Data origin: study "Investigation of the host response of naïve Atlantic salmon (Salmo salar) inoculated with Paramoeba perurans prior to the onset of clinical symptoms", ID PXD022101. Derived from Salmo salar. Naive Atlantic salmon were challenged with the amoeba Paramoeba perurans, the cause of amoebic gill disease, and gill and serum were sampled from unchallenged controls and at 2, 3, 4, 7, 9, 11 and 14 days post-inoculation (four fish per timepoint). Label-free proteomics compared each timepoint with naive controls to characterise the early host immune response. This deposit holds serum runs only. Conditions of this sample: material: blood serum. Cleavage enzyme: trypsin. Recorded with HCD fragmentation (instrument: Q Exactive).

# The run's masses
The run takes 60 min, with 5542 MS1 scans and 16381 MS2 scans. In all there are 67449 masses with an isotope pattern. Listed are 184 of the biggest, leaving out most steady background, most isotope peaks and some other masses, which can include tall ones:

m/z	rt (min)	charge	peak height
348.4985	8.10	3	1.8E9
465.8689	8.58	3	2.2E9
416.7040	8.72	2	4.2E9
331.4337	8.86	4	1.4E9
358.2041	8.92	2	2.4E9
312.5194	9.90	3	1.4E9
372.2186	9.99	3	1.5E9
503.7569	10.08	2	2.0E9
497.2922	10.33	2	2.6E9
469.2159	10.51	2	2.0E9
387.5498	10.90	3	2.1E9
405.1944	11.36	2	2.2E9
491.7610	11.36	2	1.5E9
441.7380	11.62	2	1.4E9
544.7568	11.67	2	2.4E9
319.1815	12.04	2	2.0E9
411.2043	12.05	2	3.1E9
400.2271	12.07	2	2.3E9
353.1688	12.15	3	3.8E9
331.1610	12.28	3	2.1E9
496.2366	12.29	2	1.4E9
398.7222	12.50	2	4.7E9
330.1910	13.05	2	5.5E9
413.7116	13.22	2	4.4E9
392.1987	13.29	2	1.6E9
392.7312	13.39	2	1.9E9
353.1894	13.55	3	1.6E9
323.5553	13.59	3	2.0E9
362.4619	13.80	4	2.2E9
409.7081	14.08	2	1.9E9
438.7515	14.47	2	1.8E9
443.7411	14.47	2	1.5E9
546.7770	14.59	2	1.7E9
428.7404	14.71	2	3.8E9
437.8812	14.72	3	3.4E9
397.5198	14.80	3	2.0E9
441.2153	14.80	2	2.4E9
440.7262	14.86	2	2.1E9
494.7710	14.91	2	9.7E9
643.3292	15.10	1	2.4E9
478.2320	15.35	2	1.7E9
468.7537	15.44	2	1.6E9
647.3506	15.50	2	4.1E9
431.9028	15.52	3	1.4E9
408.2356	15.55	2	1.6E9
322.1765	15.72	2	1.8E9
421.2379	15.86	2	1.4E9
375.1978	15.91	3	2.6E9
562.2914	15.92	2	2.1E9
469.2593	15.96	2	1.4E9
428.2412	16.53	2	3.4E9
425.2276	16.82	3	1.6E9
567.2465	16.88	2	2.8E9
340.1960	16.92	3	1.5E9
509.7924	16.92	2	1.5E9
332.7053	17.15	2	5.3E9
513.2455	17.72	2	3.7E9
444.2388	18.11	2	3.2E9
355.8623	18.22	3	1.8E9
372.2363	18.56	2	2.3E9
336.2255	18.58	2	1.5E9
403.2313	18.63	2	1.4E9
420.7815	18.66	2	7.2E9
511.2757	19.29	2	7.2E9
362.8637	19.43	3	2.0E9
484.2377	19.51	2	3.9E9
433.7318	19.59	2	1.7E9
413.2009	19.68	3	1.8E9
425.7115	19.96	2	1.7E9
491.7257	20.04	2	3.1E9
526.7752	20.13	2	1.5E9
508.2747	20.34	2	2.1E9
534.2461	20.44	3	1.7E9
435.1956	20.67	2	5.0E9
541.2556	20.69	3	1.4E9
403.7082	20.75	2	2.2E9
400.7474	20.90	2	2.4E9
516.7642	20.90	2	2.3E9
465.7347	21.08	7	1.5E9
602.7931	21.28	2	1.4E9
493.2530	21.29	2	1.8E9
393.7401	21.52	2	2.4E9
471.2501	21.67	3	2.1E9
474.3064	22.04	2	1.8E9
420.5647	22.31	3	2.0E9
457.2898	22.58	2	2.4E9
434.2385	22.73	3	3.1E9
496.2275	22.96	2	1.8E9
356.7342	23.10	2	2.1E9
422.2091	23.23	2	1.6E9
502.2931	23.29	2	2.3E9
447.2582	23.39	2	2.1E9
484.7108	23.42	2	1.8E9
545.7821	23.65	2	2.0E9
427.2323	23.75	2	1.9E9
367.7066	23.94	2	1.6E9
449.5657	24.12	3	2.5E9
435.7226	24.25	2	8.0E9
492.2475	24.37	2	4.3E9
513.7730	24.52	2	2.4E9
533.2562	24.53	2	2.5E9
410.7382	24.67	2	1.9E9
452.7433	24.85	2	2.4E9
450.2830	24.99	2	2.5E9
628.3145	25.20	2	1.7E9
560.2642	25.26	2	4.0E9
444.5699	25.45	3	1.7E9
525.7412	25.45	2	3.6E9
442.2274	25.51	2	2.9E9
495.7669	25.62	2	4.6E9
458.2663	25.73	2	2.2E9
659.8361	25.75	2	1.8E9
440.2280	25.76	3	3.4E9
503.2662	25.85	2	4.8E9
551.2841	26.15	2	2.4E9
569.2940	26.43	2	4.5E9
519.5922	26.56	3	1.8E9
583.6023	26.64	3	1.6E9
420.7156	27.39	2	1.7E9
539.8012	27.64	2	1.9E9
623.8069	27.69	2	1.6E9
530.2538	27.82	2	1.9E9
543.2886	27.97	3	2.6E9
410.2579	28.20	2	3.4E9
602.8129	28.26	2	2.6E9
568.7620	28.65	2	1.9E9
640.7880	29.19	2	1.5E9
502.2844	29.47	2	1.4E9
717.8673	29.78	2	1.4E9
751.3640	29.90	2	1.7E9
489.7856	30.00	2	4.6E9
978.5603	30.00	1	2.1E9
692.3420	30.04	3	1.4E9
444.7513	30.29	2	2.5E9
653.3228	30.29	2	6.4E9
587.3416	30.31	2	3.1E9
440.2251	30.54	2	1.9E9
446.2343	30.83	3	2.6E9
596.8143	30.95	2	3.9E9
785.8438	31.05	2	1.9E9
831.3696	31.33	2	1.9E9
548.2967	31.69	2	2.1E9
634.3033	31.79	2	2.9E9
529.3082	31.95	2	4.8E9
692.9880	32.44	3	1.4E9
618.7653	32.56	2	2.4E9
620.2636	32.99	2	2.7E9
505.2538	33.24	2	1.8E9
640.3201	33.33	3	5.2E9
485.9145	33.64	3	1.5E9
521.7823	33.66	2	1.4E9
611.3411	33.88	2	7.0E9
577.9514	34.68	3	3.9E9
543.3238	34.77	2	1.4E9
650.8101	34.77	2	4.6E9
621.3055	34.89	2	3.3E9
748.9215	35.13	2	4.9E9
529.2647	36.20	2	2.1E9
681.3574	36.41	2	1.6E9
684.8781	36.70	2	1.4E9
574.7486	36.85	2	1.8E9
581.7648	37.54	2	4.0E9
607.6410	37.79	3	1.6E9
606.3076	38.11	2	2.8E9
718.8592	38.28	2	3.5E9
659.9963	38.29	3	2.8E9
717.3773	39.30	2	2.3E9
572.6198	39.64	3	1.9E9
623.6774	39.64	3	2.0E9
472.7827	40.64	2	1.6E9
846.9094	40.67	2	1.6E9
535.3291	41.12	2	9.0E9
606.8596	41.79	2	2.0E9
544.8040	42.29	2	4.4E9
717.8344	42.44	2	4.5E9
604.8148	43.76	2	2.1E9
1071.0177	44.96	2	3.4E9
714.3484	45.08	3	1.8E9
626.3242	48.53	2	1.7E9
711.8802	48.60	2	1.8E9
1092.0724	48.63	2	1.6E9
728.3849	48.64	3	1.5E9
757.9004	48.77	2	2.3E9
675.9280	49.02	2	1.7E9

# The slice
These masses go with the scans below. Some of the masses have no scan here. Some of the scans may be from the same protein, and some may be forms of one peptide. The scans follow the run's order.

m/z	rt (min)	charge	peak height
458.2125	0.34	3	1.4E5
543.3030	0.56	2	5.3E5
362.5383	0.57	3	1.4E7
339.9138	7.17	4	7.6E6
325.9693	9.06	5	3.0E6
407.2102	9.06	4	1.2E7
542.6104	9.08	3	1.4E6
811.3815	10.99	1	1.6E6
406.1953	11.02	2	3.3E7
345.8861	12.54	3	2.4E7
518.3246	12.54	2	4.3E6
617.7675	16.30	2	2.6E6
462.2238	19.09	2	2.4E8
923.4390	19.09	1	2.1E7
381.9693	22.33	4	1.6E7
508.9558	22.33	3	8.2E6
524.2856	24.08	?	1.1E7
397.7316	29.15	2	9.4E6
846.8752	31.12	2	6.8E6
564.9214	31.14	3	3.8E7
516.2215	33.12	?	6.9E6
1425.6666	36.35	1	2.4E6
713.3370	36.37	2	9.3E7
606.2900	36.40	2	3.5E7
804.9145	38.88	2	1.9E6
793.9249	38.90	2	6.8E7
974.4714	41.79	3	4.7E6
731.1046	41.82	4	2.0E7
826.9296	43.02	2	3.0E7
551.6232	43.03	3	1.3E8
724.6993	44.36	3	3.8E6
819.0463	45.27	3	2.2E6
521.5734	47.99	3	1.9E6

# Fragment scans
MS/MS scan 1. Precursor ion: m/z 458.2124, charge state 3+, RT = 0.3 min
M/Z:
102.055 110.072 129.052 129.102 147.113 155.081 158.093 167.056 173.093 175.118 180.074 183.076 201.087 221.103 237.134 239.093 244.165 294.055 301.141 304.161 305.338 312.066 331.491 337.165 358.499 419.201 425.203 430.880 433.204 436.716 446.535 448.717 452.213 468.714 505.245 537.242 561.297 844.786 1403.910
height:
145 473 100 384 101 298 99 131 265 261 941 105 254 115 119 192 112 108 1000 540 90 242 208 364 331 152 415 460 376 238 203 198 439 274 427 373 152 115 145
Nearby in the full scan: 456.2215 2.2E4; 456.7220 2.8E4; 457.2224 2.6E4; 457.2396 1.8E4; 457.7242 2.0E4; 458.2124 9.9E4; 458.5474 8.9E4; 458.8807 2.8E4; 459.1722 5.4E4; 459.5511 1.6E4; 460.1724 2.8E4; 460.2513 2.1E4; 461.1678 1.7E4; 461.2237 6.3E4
First choice: EAVHM(+15.99)NNKEER
Confidence in the match: 0.99
Ions assigned: 102.055 -> a1, 110.072 -> immonium H, 158.093 -> y1-NH3, 173.093 -> a2, 175.118 -> y1, 183.076 -> b2-H2O, 201.087 -> b2, 304.161 -> y2, 358.499 -> y8 3+, 419.201 -> b4-H2O, 433.204 -> y3, 436.716 -> y7-CH4SO 2+, 452.213 -> prec-H2O 3+, 468.714 -> y7 2+, 505.245 -> y8-CH4SO 2+, 537.242 -> y8 2+, 561.297 -> y4

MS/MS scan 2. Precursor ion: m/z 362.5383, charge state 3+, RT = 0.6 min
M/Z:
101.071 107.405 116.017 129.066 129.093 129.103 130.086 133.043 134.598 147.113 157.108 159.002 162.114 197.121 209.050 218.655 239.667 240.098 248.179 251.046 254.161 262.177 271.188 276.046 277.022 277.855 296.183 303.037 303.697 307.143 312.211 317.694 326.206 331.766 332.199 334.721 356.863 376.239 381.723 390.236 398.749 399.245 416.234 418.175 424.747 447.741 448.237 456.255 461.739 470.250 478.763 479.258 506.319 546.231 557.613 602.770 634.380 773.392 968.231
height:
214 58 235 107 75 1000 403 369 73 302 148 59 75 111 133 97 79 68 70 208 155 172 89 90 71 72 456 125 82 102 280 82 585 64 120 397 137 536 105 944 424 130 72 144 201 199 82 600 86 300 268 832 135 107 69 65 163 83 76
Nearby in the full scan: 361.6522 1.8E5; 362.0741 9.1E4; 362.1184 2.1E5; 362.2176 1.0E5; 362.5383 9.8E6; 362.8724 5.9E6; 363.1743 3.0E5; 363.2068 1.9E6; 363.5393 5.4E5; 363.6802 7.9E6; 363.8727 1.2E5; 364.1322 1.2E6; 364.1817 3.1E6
First choice: RRPLQQC(+57.02)K
Confidence in the match: 0.98
Ions assigned: 101.071 -> immonium Q, 129.103 -> y1-H2O, 130.086 -> y1-NH3, 133.043 -> immonium C(cam), 147.113 -> y1, 157.108 -> b2 2+, 197.121 -> b3-NH3 2+, 262.177 -> b4 2+, 296.183 -> b2-NH3, 307.143 -> y2, 317.694 -> b5-NH3 2+, 326.206 -> b5 2+, 356.863 -> prec-NH3 3+, 381.723 -> b6-NH3 2+, 390.236 -> b6 2+, 418.175 -> y3-NH3, 461.739 -> b7-NH3 2+, 470.250 -> b7 2+, 506.319 -> b4-NH3, 546.231 -> y4-NH3, 634.380 -> b5-NH3, 773.392 -> y6

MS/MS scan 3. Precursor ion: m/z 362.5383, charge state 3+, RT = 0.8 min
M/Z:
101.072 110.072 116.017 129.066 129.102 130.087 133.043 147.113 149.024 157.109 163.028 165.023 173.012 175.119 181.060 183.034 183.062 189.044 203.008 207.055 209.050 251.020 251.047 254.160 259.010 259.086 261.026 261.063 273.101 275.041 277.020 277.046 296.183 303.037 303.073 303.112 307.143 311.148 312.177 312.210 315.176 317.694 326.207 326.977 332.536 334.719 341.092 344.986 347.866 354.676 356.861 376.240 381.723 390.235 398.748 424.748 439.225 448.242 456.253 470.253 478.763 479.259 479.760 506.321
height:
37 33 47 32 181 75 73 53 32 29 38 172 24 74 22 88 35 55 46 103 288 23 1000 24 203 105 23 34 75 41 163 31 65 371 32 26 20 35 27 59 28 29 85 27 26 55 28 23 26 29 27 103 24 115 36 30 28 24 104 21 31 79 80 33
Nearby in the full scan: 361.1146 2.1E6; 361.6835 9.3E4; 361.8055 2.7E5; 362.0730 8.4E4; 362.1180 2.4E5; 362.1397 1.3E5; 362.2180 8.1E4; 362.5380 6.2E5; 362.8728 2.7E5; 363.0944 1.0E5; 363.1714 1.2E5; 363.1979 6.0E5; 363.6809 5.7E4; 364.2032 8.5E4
The same precursor as scan 2 and at about the same time. Recurring here: that scan's b2 2+, b5 2+, b6 2+, b7 2+, y1 and y2.
First choice: RRPLQQC(+57.02)K
Confidence in the match: 0.90
Ions assigned: 101.072 -> immonium Q, 129.102 -> y1-H2O, 130.087 -> y1-NH3, 133.043 -> immonium C(cam), 147.113 -> y1, 157.109 -> b2 2+, 296.183 -> b2-NH3, 307.143 -> y2, 317.694 -> b5-NH3 2+, 326.207 -> b5 2+, 356.861 -> prec-NH3 3+, 381.723 -> b6-NH3 2+, 390.235 -> b6 2+, 470.253 -> b7 2+, 506.321 -> b4-NH3

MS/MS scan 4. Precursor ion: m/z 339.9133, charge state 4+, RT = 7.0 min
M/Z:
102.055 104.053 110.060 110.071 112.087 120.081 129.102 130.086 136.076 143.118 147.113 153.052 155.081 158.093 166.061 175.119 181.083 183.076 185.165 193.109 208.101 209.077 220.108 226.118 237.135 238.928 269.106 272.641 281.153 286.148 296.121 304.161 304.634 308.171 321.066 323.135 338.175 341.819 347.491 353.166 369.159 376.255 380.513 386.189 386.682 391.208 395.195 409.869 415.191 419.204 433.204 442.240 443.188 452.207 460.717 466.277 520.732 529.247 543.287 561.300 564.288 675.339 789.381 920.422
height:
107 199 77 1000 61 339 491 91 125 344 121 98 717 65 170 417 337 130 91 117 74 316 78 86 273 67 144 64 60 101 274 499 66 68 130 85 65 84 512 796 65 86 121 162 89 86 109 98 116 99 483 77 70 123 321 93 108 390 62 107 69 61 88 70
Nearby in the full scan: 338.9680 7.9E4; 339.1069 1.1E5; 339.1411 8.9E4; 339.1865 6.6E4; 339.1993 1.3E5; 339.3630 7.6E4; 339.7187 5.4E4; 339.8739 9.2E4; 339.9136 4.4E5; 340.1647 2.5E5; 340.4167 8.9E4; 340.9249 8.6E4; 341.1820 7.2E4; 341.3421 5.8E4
Against scan 1, the neutral mass is about 15.99 Da lighter. The peaks in common include scan 1's y1, y2, y3 and y4. Moved by the same mass, divided by the ion's charge: scan 1's y7 2+ to 460.717, y8 2+ to 529.247, y8 3+ to 353.166.
First choice: EAVHMNNKEER
Confidence in the match: 0.99
Ions assigned: 102.055 -> a1, 104.053 -> immonium M, 110.071 -> immonium H, 112.087 -> immonium R-NH3, 158.093 -> y1-NH3, 175.119 -> y1, 183.076 -> b2-H2O, 208.101 -> y3-H2O 2+, 237.135 -> internal VH, 269.106 -> internal HM, 272.641 -> y4-NH3 2+, 281.153 -> y4 2+, 286.148 -> y2-H2O, 304.161 -> y2, 308.171 -> internal AVH, 338.175 -> y5 2+, 353.166 -> y8 3+, 386.189 -> y9 3+, 386.682 -> y6-NH3 2+, 395.195 -> y6 2+, 409.869 -> y10 3+, 415.191 -> y3-H2O, 419.204 -> b4-H2O, 433.204 -> y3, 452.207 -> y7-NH3 2+, 460.717 -> y7 2+, 520.732 -> y8-NH3 2+, 529.247 -> y8 2+, 543.287 -> y4-H2O, 561.300 -> y4, 675.339 -> y5, 789.381 -> y6, 920.422 -> y7

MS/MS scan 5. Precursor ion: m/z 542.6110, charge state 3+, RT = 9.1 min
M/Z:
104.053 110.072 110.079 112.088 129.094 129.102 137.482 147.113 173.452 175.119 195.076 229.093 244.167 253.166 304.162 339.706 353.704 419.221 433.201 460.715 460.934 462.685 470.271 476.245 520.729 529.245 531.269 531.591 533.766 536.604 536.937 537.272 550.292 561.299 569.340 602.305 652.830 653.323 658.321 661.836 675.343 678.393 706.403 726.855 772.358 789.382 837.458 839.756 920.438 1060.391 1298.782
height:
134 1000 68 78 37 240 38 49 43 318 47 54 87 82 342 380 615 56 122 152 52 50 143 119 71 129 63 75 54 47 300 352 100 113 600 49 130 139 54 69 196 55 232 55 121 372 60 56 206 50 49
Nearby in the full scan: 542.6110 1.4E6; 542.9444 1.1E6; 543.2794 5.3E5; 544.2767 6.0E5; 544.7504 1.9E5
Relative to scan 4, this peptide measures about 269.19 Da heavier. Shared peaks include that scan's y1, y2, y3, y4, y5, y6, y7 2+ and y8 2+.
First choice: IREAVHMNNKEER
Confidence in the match: 0.99
Ions assigned: 104.053 -> immonium M, 110.072 -> immonium H, 112.088 -> immonium R-NH3, 175.119 -> y1, 229.093 -> internal NN, 253.166 -> b2-NH3, 304.162 -> y2, 353.704 -> b6 2+, 419.221 -> b7 2+, 433.201 -> y3, 460.715 -> y7 2+, 470.271 -> b4, 476.245 -> b8 2+, 520.729 -> y8-NH3 2+, 529.245 -> y8 2+, 536.604 -> prec-H2O 3+, 536.937 -> prec-NH3 3+, 537.272 -> prec-NH3 3+ M+1, 561.299 -> y4, 569.340 -> b5, 652.830 -> b11-H2O 2+, 653.323 -> b11-NH3 2+, 658.321 -> y5-NH3, 661.836 -> b11 2+, 675.343 -> y5, 706.403 -> b6, 772.358 -> y6-NH3, 789.382 -> y6

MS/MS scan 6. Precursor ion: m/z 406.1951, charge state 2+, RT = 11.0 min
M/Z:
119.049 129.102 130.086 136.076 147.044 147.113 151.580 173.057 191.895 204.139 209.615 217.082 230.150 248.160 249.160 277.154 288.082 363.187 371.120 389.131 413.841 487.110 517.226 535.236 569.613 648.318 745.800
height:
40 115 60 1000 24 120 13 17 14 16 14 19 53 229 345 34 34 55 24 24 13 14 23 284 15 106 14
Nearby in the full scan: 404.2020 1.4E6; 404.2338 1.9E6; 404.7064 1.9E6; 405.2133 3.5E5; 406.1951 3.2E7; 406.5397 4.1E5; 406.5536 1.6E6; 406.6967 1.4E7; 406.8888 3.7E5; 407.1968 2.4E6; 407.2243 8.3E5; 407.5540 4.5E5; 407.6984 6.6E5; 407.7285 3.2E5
First choice: YLGDDTK
Confidence in the match: 0.99
Ions assigned: 129.102 -> y1-H2O, 130.086 -> y1-NH3, 136.076 -> immonium Y, 147.113 -> y1, 173.057 -> internal GD, 217.082 -> internal DT, 230.150 -> y2-H2O, 248.160 -> y2, 249.160 -> a2, 277.154 -> b2, 288.082 -> internal GDD, 363.187 -> y3, 389.131 -> internal GDDT, 517.226 -> y5-H2O, 535.236 -> y5, 648.318 -> y6

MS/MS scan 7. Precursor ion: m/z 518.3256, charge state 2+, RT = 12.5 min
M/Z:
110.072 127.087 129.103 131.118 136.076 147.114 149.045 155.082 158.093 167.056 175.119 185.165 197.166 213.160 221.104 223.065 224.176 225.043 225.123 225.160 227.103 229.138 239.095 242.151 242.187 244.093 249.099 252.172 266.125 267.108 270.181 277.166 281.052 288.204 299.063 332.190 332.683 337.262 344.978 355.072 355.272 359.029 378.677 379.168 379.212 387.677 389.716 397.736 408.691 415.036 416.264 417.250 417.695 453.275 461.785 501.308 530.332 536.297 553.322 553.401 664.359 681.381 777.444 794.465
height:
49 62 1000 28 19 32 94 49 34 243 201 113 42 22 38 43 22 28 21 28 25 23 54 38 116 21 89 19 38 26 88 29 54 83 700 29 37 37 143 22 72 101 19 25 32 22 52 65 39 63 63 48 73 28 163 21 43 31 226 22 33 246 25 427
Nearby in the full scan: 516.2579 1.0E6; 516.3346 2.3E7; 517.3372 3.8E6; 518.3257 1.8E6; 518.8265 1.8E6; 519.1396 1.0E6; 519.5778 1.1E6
First choice: LKLQHQLR
Confidence in the match: 0.99
Ions assigned: 110.072 -> immonium H, 158.093 -> y1-NH3, 175.119 -> y1, 224.176 -> b2-H2O, 225.160 -> b2-NH3, 242.187 -> b2, 277.166 -> y4 2+, 288.204 -> y2, 332.683 -> y5-NH3 2+, 337.262 -> b3-H2O, 355.272 -> b3, 379.212 -> internal LQH, 397.736 -> y6 2+, 416.264 -> y3, 453.275 -> y7-NH3 2+, 461.785 -> y7 2+, 536.297 -> y4-NH3, 553.322 -> y4, 664.359 -> y5-NH3, 681.381 -> y5, 777.444 -> y6-NH3, 794.465 -> y6

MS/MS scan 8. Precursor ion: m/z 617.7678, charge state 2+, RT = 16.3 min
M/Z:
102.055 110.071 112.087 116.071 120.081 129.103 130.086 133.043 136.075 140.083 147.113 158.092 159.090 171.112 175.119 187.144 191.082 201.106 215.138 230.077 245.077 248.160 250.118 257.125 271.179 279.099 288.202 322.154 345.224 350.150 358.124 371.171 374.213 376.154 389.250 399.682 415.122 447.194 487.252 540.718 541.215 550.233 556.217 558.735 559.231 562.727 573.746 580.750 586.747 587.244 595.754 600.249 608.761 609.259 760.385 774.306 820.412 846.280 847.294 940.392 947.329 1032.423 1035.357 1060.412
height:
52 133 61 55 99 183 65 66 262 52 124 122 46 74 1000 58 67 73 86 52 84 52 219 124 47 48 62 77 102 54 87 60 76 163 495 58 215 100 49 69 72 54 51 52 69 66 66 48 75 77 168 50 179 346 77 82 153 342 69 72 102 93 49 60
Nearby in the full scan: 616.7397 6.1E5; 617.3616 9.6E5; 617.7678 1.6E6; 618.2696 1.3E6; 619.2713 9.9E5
First choice: unknown

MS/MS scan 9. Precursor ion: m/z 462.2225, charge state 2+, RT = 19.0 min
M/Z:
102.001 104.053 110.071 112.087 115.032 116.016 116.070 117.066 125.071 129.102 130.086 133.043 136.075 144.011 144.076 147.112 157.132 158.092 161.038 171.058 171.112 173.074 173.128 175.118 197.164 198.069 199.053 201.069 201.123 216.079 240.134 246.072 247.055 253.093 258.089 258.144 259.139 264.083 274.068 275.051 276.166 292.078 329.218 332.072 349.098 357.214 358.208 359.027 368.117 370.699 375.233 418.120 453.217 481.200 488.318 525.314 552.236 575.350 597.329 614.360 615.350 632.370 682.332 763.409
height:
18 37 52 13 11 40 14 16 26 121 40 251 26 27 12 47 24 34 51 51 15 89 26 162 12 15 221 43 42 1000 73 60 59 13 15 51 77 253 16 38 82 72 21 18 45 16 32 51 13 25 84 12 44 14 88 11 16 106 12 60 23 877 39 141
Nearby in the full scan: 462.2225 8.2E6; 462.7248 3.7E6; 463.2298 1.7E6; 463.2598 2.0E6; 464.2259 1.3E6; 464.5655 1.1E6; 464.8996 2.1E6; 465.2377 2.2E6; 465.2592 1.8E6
First choice: C(+57.02)MGSLVTR
Confidence in the match: 0.90
Ions assigned: 104.053 -> immonium M, 112.087 -> immonium R-NH3, 133.043 -> a1, 158.092 -> y1-NH3, 173.128 -> internal SL-CO, 175.118 -> y1, 201.123 -> internal SL, 240.134 -> internal GSL-H2O, 258.144 -> internal GSL, 259.139 -> y2-NH3, 264.083 -> a2, 274.068 -> b2-H2O, 276.166 -> y2, 292.078 -> b2, 349.098 -> b3, 357.214 -> internal GSLV, 358.208 -> y3-NH3, 375.233 -> y3, 418.120 -> b4-H2O, 453.217 -> prec-H2O 2+, 488.318 -> y4, 575.350 -> y5, 614.360 -> y6-H2O, 615.350 -> y6-NH3, 632.370 -> y6, 763.409 -> y7

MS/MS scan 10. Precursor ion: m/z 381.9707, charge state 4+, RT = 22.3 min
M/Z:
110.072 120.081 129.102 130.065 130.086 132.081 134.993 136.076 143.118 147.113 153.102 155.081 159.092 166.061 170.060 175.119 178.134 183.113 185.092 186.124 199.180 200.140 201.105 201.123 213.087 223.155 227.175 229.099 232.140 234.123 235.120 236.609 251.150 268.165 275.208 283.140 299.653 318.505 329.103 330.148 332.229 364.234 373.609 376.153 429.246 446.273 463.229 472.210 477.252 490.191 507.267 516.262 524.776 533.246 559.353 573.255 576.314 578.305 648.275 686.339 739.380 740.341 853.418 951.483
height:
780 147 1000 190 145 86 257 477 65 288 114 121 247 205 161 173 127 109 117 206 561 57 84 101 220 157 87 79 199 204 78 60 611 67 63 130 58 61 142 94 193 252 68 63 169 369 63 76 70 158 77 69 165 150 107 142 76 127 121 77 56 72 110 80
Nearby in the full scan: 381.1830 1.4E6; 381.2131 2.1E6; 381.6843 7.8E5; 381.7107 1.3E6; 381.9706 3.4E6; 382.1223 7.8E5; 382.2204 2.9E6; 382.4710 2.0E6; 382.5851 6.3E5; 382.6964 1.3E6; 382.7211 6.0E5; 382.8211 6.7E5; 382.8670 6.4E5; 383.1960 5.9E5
First choice: IILHPDYNINGKK
Confidence in the match: 0.90
Ions assigned: 110.072 -> immonium H, 129.102 -> y1-H2O, 130.086 -> y1-NH3, 136.076 -> immonium Y, 147.113 -> y1, 199.180 -> a2, 227.175 -> b2, 275.208 -> y2, 332.229 -> y3, 364.234 -> internal ILH, 376.153 -> internal PDY, 429.246 -> y4-NH3, 446.273 -> y4, 463.229 -> internal LHPD, 490.191 -> internal PDYN, 516.262 -> y9-NH3 2+, 524.776 -> y9 2+, 559.353 -> y5, 951.483 -> y8

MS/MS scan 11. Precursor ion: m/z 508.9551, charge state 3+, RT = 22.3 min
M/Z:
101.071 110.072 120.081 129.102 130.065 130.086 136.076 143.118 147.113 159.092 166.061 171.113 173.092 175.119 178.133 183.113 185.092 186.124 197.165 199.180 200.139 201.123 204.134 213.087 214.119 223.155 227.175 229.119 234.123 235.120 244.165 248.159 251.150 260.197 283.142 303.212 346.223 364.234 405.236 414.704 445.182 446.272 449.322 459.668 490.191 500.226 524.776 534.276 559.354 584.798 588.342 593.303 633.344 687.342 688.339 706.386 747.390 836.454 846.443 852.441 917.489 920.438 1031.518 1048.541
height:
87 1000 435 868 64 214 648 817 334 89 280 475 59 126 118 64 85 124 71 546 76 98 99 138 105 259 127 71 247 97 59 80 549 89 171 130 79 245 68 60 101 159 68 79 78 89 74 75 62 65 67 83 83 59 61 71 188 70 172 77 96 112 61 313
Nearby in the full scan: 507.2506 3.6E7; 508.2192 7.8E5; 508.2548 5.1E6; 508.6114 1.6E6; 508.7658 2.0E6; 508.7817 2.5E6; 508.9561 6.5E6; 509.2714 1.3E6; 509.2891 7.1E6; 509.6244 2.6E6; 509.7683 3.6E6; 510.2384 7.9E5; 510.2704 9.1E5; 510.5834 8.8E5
Same neutral mass as scan 10, at another charge and at about the same time. Shared peaks include that scan's b2, y1, y4, y5 and y9 2+.
First choice: IILHPDYNINGKK
Confidence in the match: 0.98
Ions assigned: 110.072 -> immonium H, 129.102 -> y1-H2O, 130.086 -> y1-NH3, 136.076 -> immonium Y, 147.113 -> y1, 199.180 -> a2, 227.175 -> b2, 364.234 -> internal ILH, 446.272 -> y4, 490.191 -> internal PDYN, 524.776 -> y9 2+, 559.354 -> y5, 593.303 -> y10 2+, 706.386 -> y12 2+, 836.454 -> y7, 1031.518 -> y9-NH3, 1048.541 -> y9

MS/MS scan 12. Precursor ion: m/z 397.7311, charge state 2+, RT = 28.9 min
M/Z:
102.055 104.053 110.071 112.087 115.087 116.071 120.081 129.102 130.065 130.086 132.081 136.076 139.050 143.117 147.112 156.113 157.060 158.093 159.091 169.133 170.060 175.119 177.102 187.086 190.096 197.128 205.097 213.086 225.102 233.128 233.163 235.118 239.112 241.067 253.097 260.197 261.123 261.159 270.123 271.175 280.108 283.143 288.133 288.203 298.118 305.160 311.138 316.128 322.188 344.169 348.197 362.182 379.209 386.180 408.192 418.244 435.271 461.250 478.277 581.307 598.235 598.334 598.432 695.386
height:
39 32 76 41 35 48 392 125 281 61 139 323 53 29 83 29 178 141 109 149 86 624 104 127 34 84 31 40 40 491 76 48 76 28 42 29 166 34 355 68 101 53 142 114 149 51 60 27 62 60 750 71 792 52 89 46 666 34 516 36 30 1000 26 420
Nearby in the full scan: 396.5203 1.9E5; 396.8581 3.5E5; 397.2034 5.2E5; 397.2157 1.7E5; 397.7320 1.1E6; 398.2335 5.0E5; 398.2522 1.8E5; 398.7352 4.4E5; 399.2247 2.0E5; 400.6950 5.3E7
First choice: none found

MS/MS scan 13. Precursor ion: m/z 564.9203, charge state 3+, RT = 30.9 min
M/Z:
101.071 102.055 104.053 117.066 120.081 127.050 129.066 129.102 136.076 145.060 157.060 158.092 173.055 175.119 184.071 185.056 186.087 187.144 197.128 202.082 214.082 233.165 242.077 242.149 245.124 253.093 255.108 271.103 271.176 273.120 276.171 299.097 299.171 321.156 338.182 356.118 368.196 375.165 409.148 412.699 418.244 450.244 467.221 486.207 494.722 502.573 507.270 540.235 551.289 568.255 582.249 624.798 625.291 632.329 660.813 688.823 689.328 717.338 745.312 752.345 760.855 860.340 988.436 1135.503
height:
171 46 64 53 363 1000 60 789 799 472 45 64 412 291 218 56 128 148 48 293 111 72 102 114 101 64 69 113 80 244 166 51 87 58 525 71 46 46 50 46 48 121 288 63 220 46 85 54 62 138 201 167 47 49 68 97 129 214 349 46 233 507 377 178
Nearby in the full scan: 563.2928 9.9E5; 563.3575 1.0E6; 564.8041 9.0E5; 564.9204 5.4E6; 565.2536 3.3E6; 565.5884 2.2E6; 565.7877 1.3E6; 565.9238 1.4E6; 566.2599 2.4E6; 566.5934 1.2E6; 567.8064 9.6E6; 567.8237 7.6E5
First choice: GDSGGALFKDYDEYR
Confidence in the match: 0.99
Ions assigned: 101.071 -> internal GA-CO, 102.055 -> immonium E, 120.081 -> immonium F, 129.066 -> internal GA, 136.076 -> immonium Y, 145.060 -> a2, 158.092 -> y1-NH3, 173.055 -> b2, 175.119 -> y1, 184.071 -> internal SGG-H2O, 186.087 -> internal GGA, 202.082 -> internal SGG, 242.077 -> b3-H2O, 242.149 -> internal GAL, 273.120 -> internal SGGA, 276.171 -> internal FK, 299.097 -> b4-H2O, 299.171 -> internal GGAL, 321.156 -> y2-NH3, 338.182 -> y2, 356.118 -> b5-H2O, 467.221 -> y3, 486.207 -> y7-NH3 2+, 494.722 -> y7 2+, 540.235 -> b7-H2O, 568.255 -> y8 2+, 582.249 -> y4, 624.798 -> y9 2+, 688.823 -> y11 2+, 689.328 -> y11 2+ M+1, 717.338 -> y12 2+, 745.312 -> y5, 752.345 -> y13-NH3 2+, 760.855 -> y13 2+, 860.340 -> y6, 988.436 -> y7, 1135.503 -> y8

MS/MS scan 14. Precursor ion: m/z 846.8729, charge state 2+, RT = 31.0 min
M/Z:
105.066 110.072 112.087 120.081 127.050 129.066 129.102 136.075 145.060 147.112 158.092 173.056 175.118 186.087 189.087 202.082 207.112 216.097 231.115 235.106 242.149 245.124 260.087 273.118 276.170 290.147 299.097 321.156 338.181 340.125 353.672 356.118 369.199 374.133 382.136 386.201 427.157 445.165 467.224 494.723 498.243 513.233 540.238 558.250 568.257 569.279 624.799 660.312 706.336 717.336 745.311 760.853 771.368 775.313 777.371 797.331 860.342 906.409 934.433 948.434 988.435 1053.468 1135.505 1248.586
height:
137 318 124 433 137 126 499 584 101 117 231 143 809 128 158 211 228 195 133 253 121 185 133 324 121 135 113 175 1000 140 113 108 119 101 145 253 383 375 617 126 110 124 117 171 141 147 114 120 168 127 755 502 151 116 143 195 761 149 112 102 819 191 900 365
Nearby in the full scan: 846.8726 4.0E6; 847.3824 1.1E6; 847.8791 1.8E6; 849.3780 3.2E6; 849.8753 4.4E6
The same neutral mass as scan 13, at another charge and at about the same time. Shared peaks include that scan's y6, y7, y7 2+, y8, y8 2+, y9 2+, y12 2+ and y13 2+.
First choice: GDSGGALFKDYDEYR
Confidence in the match: 0.90
Ions assigned: 112.087 -> immonium R-NH3, 120.081 -> immonium F, 129.066 -> internal GA, 136.075 -> immonium Y, 145.060 -> a2, 158.092 -> y1-NH3, 173.056 -> b2, 175.118 -> y1, 186.087 -> internal GGA, 202.082 -> internal SGG, 242.149 -> internal GAL, 260.087 -> b3, 273.118 -> internal SGGA, 276.170 -> internal FK, 299.097 -> b4-H2O, 321.156 -> y2-NH3, 338.181 -> y2, 356.118 -> b5-H2O, 374.133 -> b5, 427.157 -> b6-H2O, 445.165 -> b6, 467.224 -> y3, 494.723 -> y7 2+, 540.238 -> b7-H2O, 558.250 -> b7, 568.257 -> y8 2+, 624.799 -> y9 2+, 660.312 -> y10 2+, 717.336 -> y12 2+, 745.311 -> y5, 760.853 -> y13 2+, 860.342 -> y6, 948.434 -> b10, 988.435 -> y7, 1135.505 -> y8, 1248.586 -> y9

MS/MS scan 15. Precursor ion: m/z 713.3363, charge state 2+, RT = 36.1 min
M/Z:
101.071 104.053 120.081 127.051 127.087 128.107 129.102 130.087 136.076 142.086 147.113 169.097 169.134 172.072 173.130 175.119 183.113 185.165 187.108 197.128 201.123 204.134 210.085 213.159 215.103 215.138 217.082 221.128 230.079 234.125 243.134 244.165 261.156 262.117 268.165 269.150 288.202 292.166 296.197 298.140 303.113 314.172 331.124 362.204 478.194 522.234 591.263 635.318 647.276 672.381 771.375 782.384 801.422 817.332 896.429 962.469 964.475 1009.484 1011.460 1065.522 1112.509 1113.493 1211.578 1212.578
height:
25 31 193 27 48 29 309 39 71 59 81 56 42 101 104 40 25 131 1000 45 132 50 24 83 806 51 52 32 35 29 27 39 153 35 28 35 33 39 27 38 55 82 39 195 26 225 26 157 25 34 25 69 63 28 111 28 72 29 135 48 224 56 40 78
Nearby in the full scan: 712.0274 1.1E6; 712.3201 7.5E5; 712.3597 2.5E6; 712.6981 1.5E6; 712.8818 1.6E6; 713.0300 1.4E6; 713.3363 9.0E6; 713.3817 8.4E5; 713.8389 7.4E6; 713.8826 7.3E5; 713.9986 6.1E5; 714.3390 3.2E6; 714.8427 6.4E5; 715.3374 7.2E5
First choice: DVVTDNFLC(+57.02)TGGK
Confidence in the match: 0.99
Ions assigned: 120.081 -> immonium F, 129.102 -> y1-H2O, 130.087 -> y1-NH3, 147.113 -> y1, 173.130 -> internal VT-CO, 183.113 -> internal VT-H2O, 187.108 -> a2, 201.123 -> internal VT, 204.134 -> y2, 215.103 -> b2, 217.082 -> internal TD, 230.079 -> internal DN, 234.125 -> internal NF-CO, 261.156 -> y3, 262.117 -> internal NF, 314.172 -> b3, 331.124 -> internal TDN, 362.204 -> y4, 478.194 -> internal TDNF, 522.234 -> y5, 635.318 -> y6, 782.384 -> y7, 896.429 -> y8, 1011.460 -> y9, 1112.509 -> y10, 1211.578 -> y11

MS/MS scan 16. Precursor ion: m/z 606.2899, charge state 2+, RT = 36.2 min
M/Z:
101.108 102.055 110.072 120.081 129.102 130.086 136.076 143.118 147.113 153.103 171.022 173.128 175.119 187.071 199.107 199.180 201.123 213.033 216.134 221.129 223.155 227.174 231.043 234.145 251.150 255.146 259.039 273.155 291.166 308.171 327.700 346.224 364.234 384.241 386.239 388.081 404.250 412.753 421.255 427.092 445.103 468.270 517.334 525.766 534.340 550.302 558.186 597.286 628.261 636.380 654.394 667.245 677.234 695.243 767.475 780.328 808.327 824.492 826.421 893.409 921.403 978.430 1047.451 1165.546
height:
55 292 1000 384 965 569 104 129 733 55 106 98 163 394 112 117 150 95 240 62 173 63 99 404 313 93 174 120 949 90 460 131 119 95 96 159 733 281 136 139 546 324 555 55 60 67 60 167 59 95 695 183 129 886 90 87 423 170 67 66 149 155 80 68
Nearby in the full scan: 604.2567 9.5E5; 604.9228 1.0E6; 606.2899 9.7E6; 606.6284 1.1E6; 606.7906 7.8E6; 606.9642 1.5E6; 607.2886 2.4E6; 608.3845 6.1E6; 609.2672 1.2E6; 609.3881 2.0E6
First choice: C(+39.99)DEGLHLLGSK
Confidence in the match: 0.75
Ions assigned: 101.108 -> immonium K, 102.055 -> immonium E, 110.072 -> immonium H, 129.102 -> y1-H2O, 130.086 -> y1-NH3, 147.113 -> y1, 187.071 -> internal EG, 199.180 -> internal LL-CO, 216.134 -> y2-H2O, 223.155 -> internal LH-CO, 227.174 -> internal LL, 231.043 -> a2, 234.145 -> y2, 251.150 -> internal LH, 259.039 -> b2, 273.155 -> y3-H2O, 291.166 -> y3, 308.171 -> internal GLH, 327.700 -> y6 2+, 364.234 -> internal LHL, 384.241 -> y7 2+, 386.239 -> y4-H2O, 388.081 -> b3, 404.250 -> y4, 412.753 -> y8 2+, 421.255 -> internal GLHL, 427.092 -> b4-H2O, 445.103 -> b4, 468.270 -> y9-H2O 2+, 517.334 -> y5, 558.186 -> b5, 597.286 -> prec-H2O 2+, 636.380 -> y6-H2O, 654.394 -> y6, 677.234 -> b6-H2O, 695.243 -> b6, 767.475 -> y7, 808.327 -> b7, 824.492 -> y8, 921.403 -> b8, 978.430 -> b9, 1047.451 -> b10-H2O

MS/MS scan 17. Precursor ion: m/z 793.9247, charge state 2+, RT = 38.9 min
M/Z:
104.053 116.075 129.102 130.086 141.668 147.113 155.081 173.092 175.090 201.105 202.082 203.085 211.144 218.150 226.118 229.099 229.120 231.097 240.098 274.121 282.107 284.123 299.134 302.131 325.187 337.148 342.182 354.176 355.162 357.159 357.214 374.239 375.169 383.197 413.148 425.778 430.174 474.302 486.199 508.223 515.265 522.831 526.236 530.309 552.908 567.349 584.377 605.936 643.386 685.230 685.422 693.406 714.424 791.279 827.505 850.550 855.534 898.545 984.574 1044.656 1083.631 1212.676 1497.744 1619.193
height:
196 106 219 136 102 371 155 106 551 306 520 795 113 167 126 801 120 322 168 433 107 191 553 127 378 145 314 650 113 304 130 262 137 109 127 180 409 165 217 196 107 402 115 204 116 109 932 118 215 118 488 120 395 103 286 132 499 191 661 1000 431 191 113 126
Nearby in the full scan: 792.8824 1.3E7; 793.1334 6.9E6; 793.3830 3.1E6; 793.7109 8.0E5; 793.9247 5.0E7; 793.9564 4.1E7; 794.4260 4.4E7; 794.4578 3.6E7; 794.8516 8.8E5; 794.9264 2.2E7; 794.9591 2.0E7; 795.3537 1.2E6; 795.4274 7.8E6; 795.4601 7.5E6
First choice: MAATEVEGITPLNLK
Confidence in the match: 0.99
Ions assigned: 104.053 -> immonium M, 129.102 -> y1-H2O, 130.086 -> y1-NH3, 147.113 -> y1, 175.090 -> a2, 203.085 -> b2, 274.121 -> b3, 284.123 -> internal ATE-H2O, 302.131 -> internal ATE, 325.187 -> internal PLN, 357.159 -> b4-H2O, 357.214 -> y3-NH3, 374.239 -> y3, 375.169 -> b4, 486.199 -> b5-H2O, 567.349 -> y5-NH3, 584.377 -> y5, 685.422 -> y6, 855.534 -> y8, 984.574 -> y9, 1083.631 -> y10, 1212.676 -> y11
Further peaks fit a co-eluting peptide: SNPMLPPHVVLAIAK [z=2] - 202.082 -> b2, 218.150 -> y2, 299.134 -> b3, 430.174 -> b4, 850.550 -> y8, 1044.656 -> y10

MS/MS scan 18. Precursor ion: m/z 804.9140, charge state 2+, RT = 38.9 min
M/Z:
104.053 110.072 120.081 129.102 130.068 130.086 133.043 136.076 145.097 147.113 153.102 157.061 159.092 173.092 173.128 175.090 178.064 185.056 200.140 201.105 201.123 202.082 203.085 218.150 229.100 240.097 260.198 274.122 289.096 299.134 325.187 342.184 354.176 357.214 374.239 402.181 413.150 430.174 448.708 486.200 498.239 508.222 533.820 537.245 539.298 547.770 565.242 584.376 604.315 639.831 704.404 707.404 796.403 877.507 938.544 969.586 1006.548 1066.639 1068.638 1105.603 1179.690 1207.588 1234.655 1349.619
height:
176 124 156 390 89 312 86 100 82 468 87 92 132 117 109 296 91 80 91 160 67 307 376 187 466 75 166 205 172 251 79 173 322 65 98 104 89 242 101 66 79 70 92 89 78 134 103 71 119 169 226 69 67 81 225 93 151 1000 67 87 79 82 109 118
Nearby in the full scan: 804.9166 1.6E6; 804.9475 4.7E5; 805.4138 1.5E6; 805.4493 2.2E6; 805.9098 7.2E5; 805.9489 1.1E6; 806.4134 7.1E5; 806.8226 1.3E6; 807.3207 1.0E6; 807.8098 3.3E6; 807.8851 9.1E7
First choice: none found

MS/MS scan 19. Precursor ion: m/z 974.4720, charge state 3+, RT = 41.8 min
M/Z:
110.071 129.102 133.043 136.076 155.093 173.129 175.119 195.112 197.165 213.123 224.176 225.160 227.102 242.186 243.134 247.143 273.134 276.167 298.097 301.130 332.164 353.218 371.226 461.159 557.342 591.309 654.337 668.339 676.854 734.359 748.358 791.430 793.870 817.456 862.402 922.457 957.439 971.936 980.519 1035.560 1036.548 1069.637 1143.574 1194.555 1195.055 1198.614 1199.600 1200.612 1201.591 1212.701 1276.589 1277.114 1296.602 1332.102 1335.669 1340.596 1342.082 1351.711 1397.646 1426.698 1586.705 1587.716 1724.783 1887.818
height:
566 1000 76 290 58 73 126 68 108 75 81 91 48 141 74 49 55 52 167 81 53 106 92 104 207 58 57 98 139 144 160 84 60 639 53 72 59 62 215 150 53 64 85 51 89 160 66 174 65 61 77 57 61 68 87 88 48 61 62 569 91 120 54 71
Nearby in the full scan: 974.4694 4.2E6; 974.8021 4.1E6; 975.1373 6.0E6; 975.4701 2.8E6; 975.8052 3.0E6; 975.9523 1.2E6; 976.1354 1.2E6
First choice: KLEYGSIMIYHC(+57.02)PEGYYPYPALTR
Confidence in the match: 0.99
Ions assigned: 110.071 -> immonium H, 133.043 -> immonium C(cam), 136.076 -> immonium Y, 175.119 -> y1, 224.176 -> b2-H2O, 225.160 -> b2-NH3, 227.102 -> internal PE, 242.186 -> b2, 243.134 -> internal LE, 273.134 -> internal YH-CO, 276.167 -> y2, 298.097 -> internal HC(+57.02), 301.130 -> internal YH, 332.164 -> internal SIM, 353.218 -> b3-H2O, 371.226 -> b3, 461.159 -> internal YHC(+57.02), 557.342 -> y5, 591.309 -> b5, 668.339 -> b11 2+, 748.358 -> b12 2+, 791.430 -> b7, 793.870 -> y13 2+, 817.456 -> y7, 862.402 -> y14 2+, 922.457 -> b8, 980.519 -> y8, 1035.560 -> b9, 1143.574 -> y9, 1194.555 -> y20 2+, 1195.055 -> y20 2+ M+1, 1198.614 -> b10, 1200.612 -> y10, 1332.102 -> y22-NH3 2+, 1335.669 -> b11, 1340.596 -> y22 2+, 1426.698 -> y12, 1586.705 -> y13, 1587.716 -> y13 M+1

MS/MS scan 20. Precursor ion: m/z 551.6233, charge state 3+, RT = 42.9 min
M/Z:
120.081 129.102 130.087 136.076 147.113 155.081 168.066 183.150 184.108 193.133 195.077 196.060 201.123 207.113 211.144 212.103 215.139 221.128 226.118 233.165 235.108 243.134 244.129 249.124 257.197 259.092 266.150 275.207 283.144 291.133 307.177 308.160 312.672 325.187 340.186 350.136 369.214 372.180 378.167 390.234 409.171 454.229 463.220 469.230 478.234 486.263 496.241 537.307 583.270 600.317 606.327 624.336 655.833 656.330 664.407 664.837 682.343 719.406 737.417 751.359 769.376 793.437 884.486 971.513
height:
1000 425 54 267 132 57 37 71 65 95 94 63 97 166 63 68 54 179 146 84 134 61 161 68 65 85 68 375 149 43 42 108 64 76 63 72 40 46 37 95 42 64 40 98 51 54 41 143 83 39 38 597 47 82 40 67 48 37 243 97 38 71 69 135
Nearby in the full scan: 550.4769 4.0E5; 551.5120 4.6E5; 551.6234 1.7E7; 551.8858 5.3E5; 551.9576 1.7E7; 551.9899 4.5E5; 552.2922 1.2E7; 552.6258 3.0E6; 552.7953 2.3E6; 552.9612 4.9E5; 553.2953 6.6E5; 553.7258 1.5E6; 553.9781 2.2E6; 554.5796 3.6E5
First choice: NPLEEVSFISFDKK
Confidence in the match: 0.99
Ions assigned: 120.081 -> immonium F, 129.102 -> y1-H2O, 130.087 -> y1-NH3, 147.113 -> y1, 183.150 -> internal PL-CO, 184.108 -> a2, 195.077 -> b2-NH3, 201.123 -> internal IS, 207.113 -> internal SF-CO, 211.144 -> internal PL, 212.103 -> b2, 215.139 -> internal LE-CO, 235.108 -> internal SF, 243.134 -> internal LE, 244.129 -> internal DK, 257.197 -> y2-H2O, 259.092 -> internal EE, 275.207 -> y2, 307.177 -> b3-H2O, 308.160 -> b3-NH3, 312.672 -> y5 2+, 325.187 -> b3, 340.186 -> internal PLE, 350.136 -> internal SFD, 369.214 -> y6 2+, 390.234 -> y3, 454.229 -> b4, 463.220 -> internal EVSF, 469.230 -> internal PLEE, 486.263 -> y8 2+, 537.307 -> y4, 583.270 -> b5, 600.317 -> y10 2+, 606.327 -> y5-H2O, 624.336 -> y5, 655.833 -> y11-H2O 2+, 656.330 -> y11-NH3 2+, 664.837 -> y11 2+, 682.343 -> b6, 719.406 -> y6-H2O, 737.417 -> y6, 751.359 -> b7-H2O, 769.376 -> b7, 884.486 -> y7, 971.513 -> y8

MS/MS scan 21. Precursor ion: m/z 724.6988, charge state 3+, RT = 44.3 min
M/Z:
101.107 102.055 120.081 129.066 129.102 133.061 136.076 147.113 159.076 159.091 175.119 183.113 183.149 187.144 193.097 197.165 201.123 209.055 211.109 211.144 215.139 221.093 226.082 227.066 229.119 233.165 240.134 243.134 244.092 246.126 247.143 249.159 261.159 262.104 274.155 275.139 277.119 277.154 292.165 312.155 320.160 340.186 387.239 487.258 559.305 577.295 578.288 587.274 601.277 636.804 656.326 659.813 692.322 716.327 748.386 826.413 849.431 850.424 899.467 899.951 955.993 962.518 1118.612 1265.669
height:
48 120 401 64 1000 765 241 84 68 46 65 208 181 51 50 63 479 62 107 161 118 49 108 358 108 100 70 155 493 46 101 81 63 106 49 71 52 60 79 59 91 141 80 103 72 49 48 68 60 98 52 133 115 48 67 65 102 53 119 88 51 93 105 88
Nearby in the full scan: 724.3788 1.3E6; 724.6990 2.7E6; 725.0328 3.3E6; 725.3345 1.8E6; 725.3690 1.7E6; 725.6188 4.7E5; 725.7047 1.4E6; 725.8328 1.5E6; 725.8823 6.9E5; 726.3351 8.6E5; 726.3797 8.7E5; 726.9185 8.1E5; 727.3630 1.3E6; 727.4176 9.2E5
First choice: KYLGDDTKDFKPLEFLEN
Confidence in the match: 0.90
Ions assigned: 101.107 -> a1, 102.055 -> immonium E, 120.081 -> immonium F, 133.061 -> y1, 136.076 -> immonium Y, 244.092 -> y2-H2O, 262.104 -> y2, 274.155 -> b2-H2O, 275.139 -> b2-NH3, 292.165 -> b2, 340.186 -> internal PLE, 387.239 -> b3-H2O, 577.295 -> b5, 656.326 -> b11 2+, 692.322 -> b6, 899.467 -> b15 2+, 955.993 -> b16 2+

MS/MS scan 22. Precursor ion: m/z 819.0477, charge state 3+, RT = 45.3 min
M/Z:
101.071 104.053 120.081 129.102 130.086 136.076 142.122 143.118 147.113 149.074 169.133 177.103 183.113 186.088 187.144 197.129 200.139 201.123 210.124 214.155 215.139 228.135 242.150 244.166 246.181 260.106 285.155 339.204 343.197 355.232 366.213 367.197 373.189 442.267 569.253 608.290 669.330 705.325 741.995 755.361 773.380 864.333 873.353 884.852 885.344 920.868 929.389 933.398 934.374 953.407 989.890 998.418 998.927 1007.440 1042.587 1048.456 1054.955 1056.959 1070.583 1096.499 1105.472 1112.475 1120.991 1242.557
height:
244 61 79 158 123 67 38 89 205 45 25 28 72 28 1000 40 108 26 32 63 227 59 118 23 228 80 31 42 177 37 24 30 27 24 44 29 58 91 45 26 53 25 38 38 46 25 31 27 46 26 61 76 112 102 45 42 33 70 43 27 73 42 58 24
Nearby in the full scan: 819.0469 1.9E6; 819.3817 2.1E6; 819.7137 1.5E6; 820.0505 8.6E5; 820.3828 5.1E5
First choice: TIQVGVISWGTNDLC(+57.02)PGGNSDVK, carrying a potassium ion in place of a proton (+37.956 Da) at an undetermined site
Confidence in the match: 0.40
Ions assigned: 101.071 -> immonium Q, 129.102 -> y1-H2O, 130.086 -> y1-NH3, 147.113 -> y1, 183.113 -> internal IS-H2O, 187.144 -> a2, 197.129 -> b2-H2O, 200.139 -> internal QV-CO, 201.123 -> internal IS, 214.155 -> internal IQ-CO, 215.139 -> b2, 228.135 -> internal QV, 242.150 -> internal IQ, 246.181 -> y2, 285.155 -> internal QVG, 343.197 -> b3, 442.267 -> b4, 755.361 -> y8-H2O, 773.380 -> y8, 864.333 -> y16-NH3 2+, 929.389 -> y17 2+, 933.398 -> y9, 998.927 -> y19-NH3 2+, 1007.440 -> y19 2+, 1048.456 -> y20-NH3 2+, 1120.991 -> y21 2+

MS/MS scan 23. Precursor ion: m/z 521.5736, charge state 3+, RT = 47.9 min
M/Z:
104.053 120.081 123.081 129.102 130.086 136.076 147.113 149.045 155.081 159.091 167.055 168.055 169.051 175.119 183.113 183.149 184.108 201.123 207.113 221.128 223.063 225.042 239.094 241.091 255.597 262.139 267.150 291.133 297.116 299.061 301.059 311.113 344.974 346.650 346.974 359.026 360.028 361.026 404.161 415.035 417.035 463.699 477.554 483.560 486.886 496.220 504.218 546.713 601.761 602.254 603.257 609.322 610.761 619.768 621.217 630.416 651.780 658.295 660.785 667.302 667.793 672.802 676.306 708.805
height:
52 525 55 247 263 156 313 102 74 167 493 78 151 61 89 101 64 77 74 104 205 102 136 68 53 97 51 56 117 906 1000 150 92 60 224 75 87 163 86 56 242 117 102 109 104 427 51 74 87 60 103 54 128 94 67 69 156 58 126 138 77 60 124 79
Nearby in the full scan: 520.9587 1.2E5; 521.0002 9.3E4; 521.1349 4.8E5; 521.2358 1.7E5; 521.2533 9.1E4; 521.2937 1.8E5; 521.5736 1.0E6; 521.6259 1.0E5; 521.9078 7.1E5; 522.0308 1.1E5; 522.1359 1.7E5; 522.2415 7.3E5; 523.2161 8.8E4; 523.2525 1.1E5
First choice: NPLEEVSFISFDK plus a calcium ion in place of two protons (+37.947 Da), site not determined
Confidence in the match: 0.90
Ions assigned: 120.081 -> immonium F, 129.102 -> y1-H2O, 130.086 -> y1-NH3, 147.113 -> y1, 184.108 -> a2, 262.139 -> y2, 483.560 -> y12 3+, 609.322 -> y5, 610.761 -> y10-H2O 2+, 619.768 -> y10 2+, 621.217 -> b5, 667.302 -> y11-H2O 2+, 667.793 -> y11-NH3 2+, 676.306 -> y11 2+

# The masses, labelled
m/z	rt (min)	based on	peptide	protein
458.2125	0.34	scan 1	EAVHM(+15.99)NNKEER	C3/C5 convertase (A0A1S3L2E5)
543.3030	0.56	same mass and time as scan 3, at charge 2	RRPLQQC(+57.02)K	C3/C5 convertase (A0A1S3L2E5)
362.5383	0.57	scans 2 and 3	RRPLQQC(+57.02)K	C3/C5 convertase (A0A1S3L2E5)
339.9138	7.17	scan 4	EAVHMNNKEER	C3/C5 convertase (A0A1S3L2E5)
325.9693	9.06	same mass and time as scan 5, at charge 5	IREAVHMNNKEER	C3/C5 convertase (A0A1S3L2E5)
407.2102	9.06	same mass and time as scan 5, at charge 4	IREAVHMNNKEER	C3/C5 convertase (A0A1S3L2E5)
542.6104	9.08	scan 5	IREAVHMNNKEER	C3/C5 convertase (A0A1S3L2E5)
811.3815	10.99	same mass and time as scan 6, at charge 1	YLGDDTK	C3/C5 convertase (A0A1S3L2E5)
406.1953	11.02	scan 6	YLGDDTK	C3/C5 convertase (A0A1S3L2E5)
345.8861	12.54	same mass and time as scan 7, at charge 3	LKLQHQLR	C3/C5 convertase (A0A1S3L2E5)
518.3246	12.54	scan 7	LKLQHQLR	C3/C5 convertase (A0A1S3L2E5)
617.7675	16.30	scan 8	unknown	-
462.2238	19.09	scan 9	C(+57.02)MGSLVTR	C3/C5 convertase (A0A1S3L2E5)
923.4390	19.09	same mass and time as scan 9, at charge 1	C(+57.02)MGSLVTR	C3/C5 convertase (A0A1S3L2E5)
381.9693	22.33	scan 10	IILHPDYNINGKK	C3/C5 convertase (A0A1S3L2E5)
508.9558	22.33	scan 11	IILHPDYNINGKK	C3/C5 convertase (A0A1S3L2E5)
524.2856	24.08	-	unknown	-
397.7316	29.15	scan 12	unknown	-
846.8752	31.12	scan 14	GDSGGALFKDYDEYR	C3/C5 convertase (A0A1S3L2E5)
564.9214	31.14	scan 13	GDSGGALFKDYDEYR	C3/C5 convertase (A0A1S3L2E5)
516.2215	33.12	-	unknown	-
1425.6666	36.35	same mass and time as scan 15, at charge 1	DVVTDNFLC(+57.02)TGGK	C3/C5 convertase (A0A1S3L2E5)
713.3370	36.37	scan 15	DVVTDNFLC(+57.02)TGGK	C3/C5 convertase (A0A1S3L2E5)
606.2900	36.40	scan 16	C(+39.99)DEGLHLLGSK (uncertain)	C3/C5 convertase (A0A1S3L2E5), if the peptide is right
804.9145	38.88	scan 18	unknown	-
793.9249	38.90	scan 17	MAATEVEGITPLNLK	C3/C5 convertase (A0A1S3L2E5)
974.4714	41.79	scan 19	KLEYGSIMIYHC(+57.02)PEGYYPYPALTR	C3/C5 convertase (A0A1S3L2E5)
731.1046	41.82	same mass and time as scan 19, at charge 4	KLEYGSIMIYHC(+57.02)PEGYYPYPALTR	C3/C5 convertase (A0A1S3L2E5)
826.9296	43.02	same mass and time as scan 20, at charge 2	NPLEEVSFISFDKK	C3/C5 convertase (A0A1S3L2E5)
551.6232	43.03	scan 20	NPLEEVSFISFDKK	C3/C5 convertase (A0A1S3L2E5)
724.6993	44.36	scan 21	KYLGDDTKDFKPLEFLEN	C3/C5 convertase (A0A1S3L2E5)
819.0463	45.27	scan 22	TIQVGVISWGTNDLC(+57.02)PGGNSDVK with a potassium ion in place of a proton (+37.956 Da); the site is not settled (only a guess)	C3/C5 convertase (A0A1S3L2E5), if the peptide is right
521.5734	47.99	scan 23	NPLEEVSFISFDK plus a calcium ion in place of two protons (+37.947 Da), site not determined	C3/C5 convertase (A0A1S3L2E5)

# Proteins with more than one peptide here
- Scans 1, 2, 3, 4, 5, 6, 7, 9, 10, 11, 13, 14, 15, 17, 19, 20, 21 and 23: 14 peptides of C3/C5 convertase (LOC106563698, A0A1S3L2E5). These scans cover residues 47-70, 84-91, 399-411, 506-513, 548-560, 621-634, 645-652, 658-685, 696-710 and 756-773 of its 773 residues. Scans 16 and 22 may belong here too.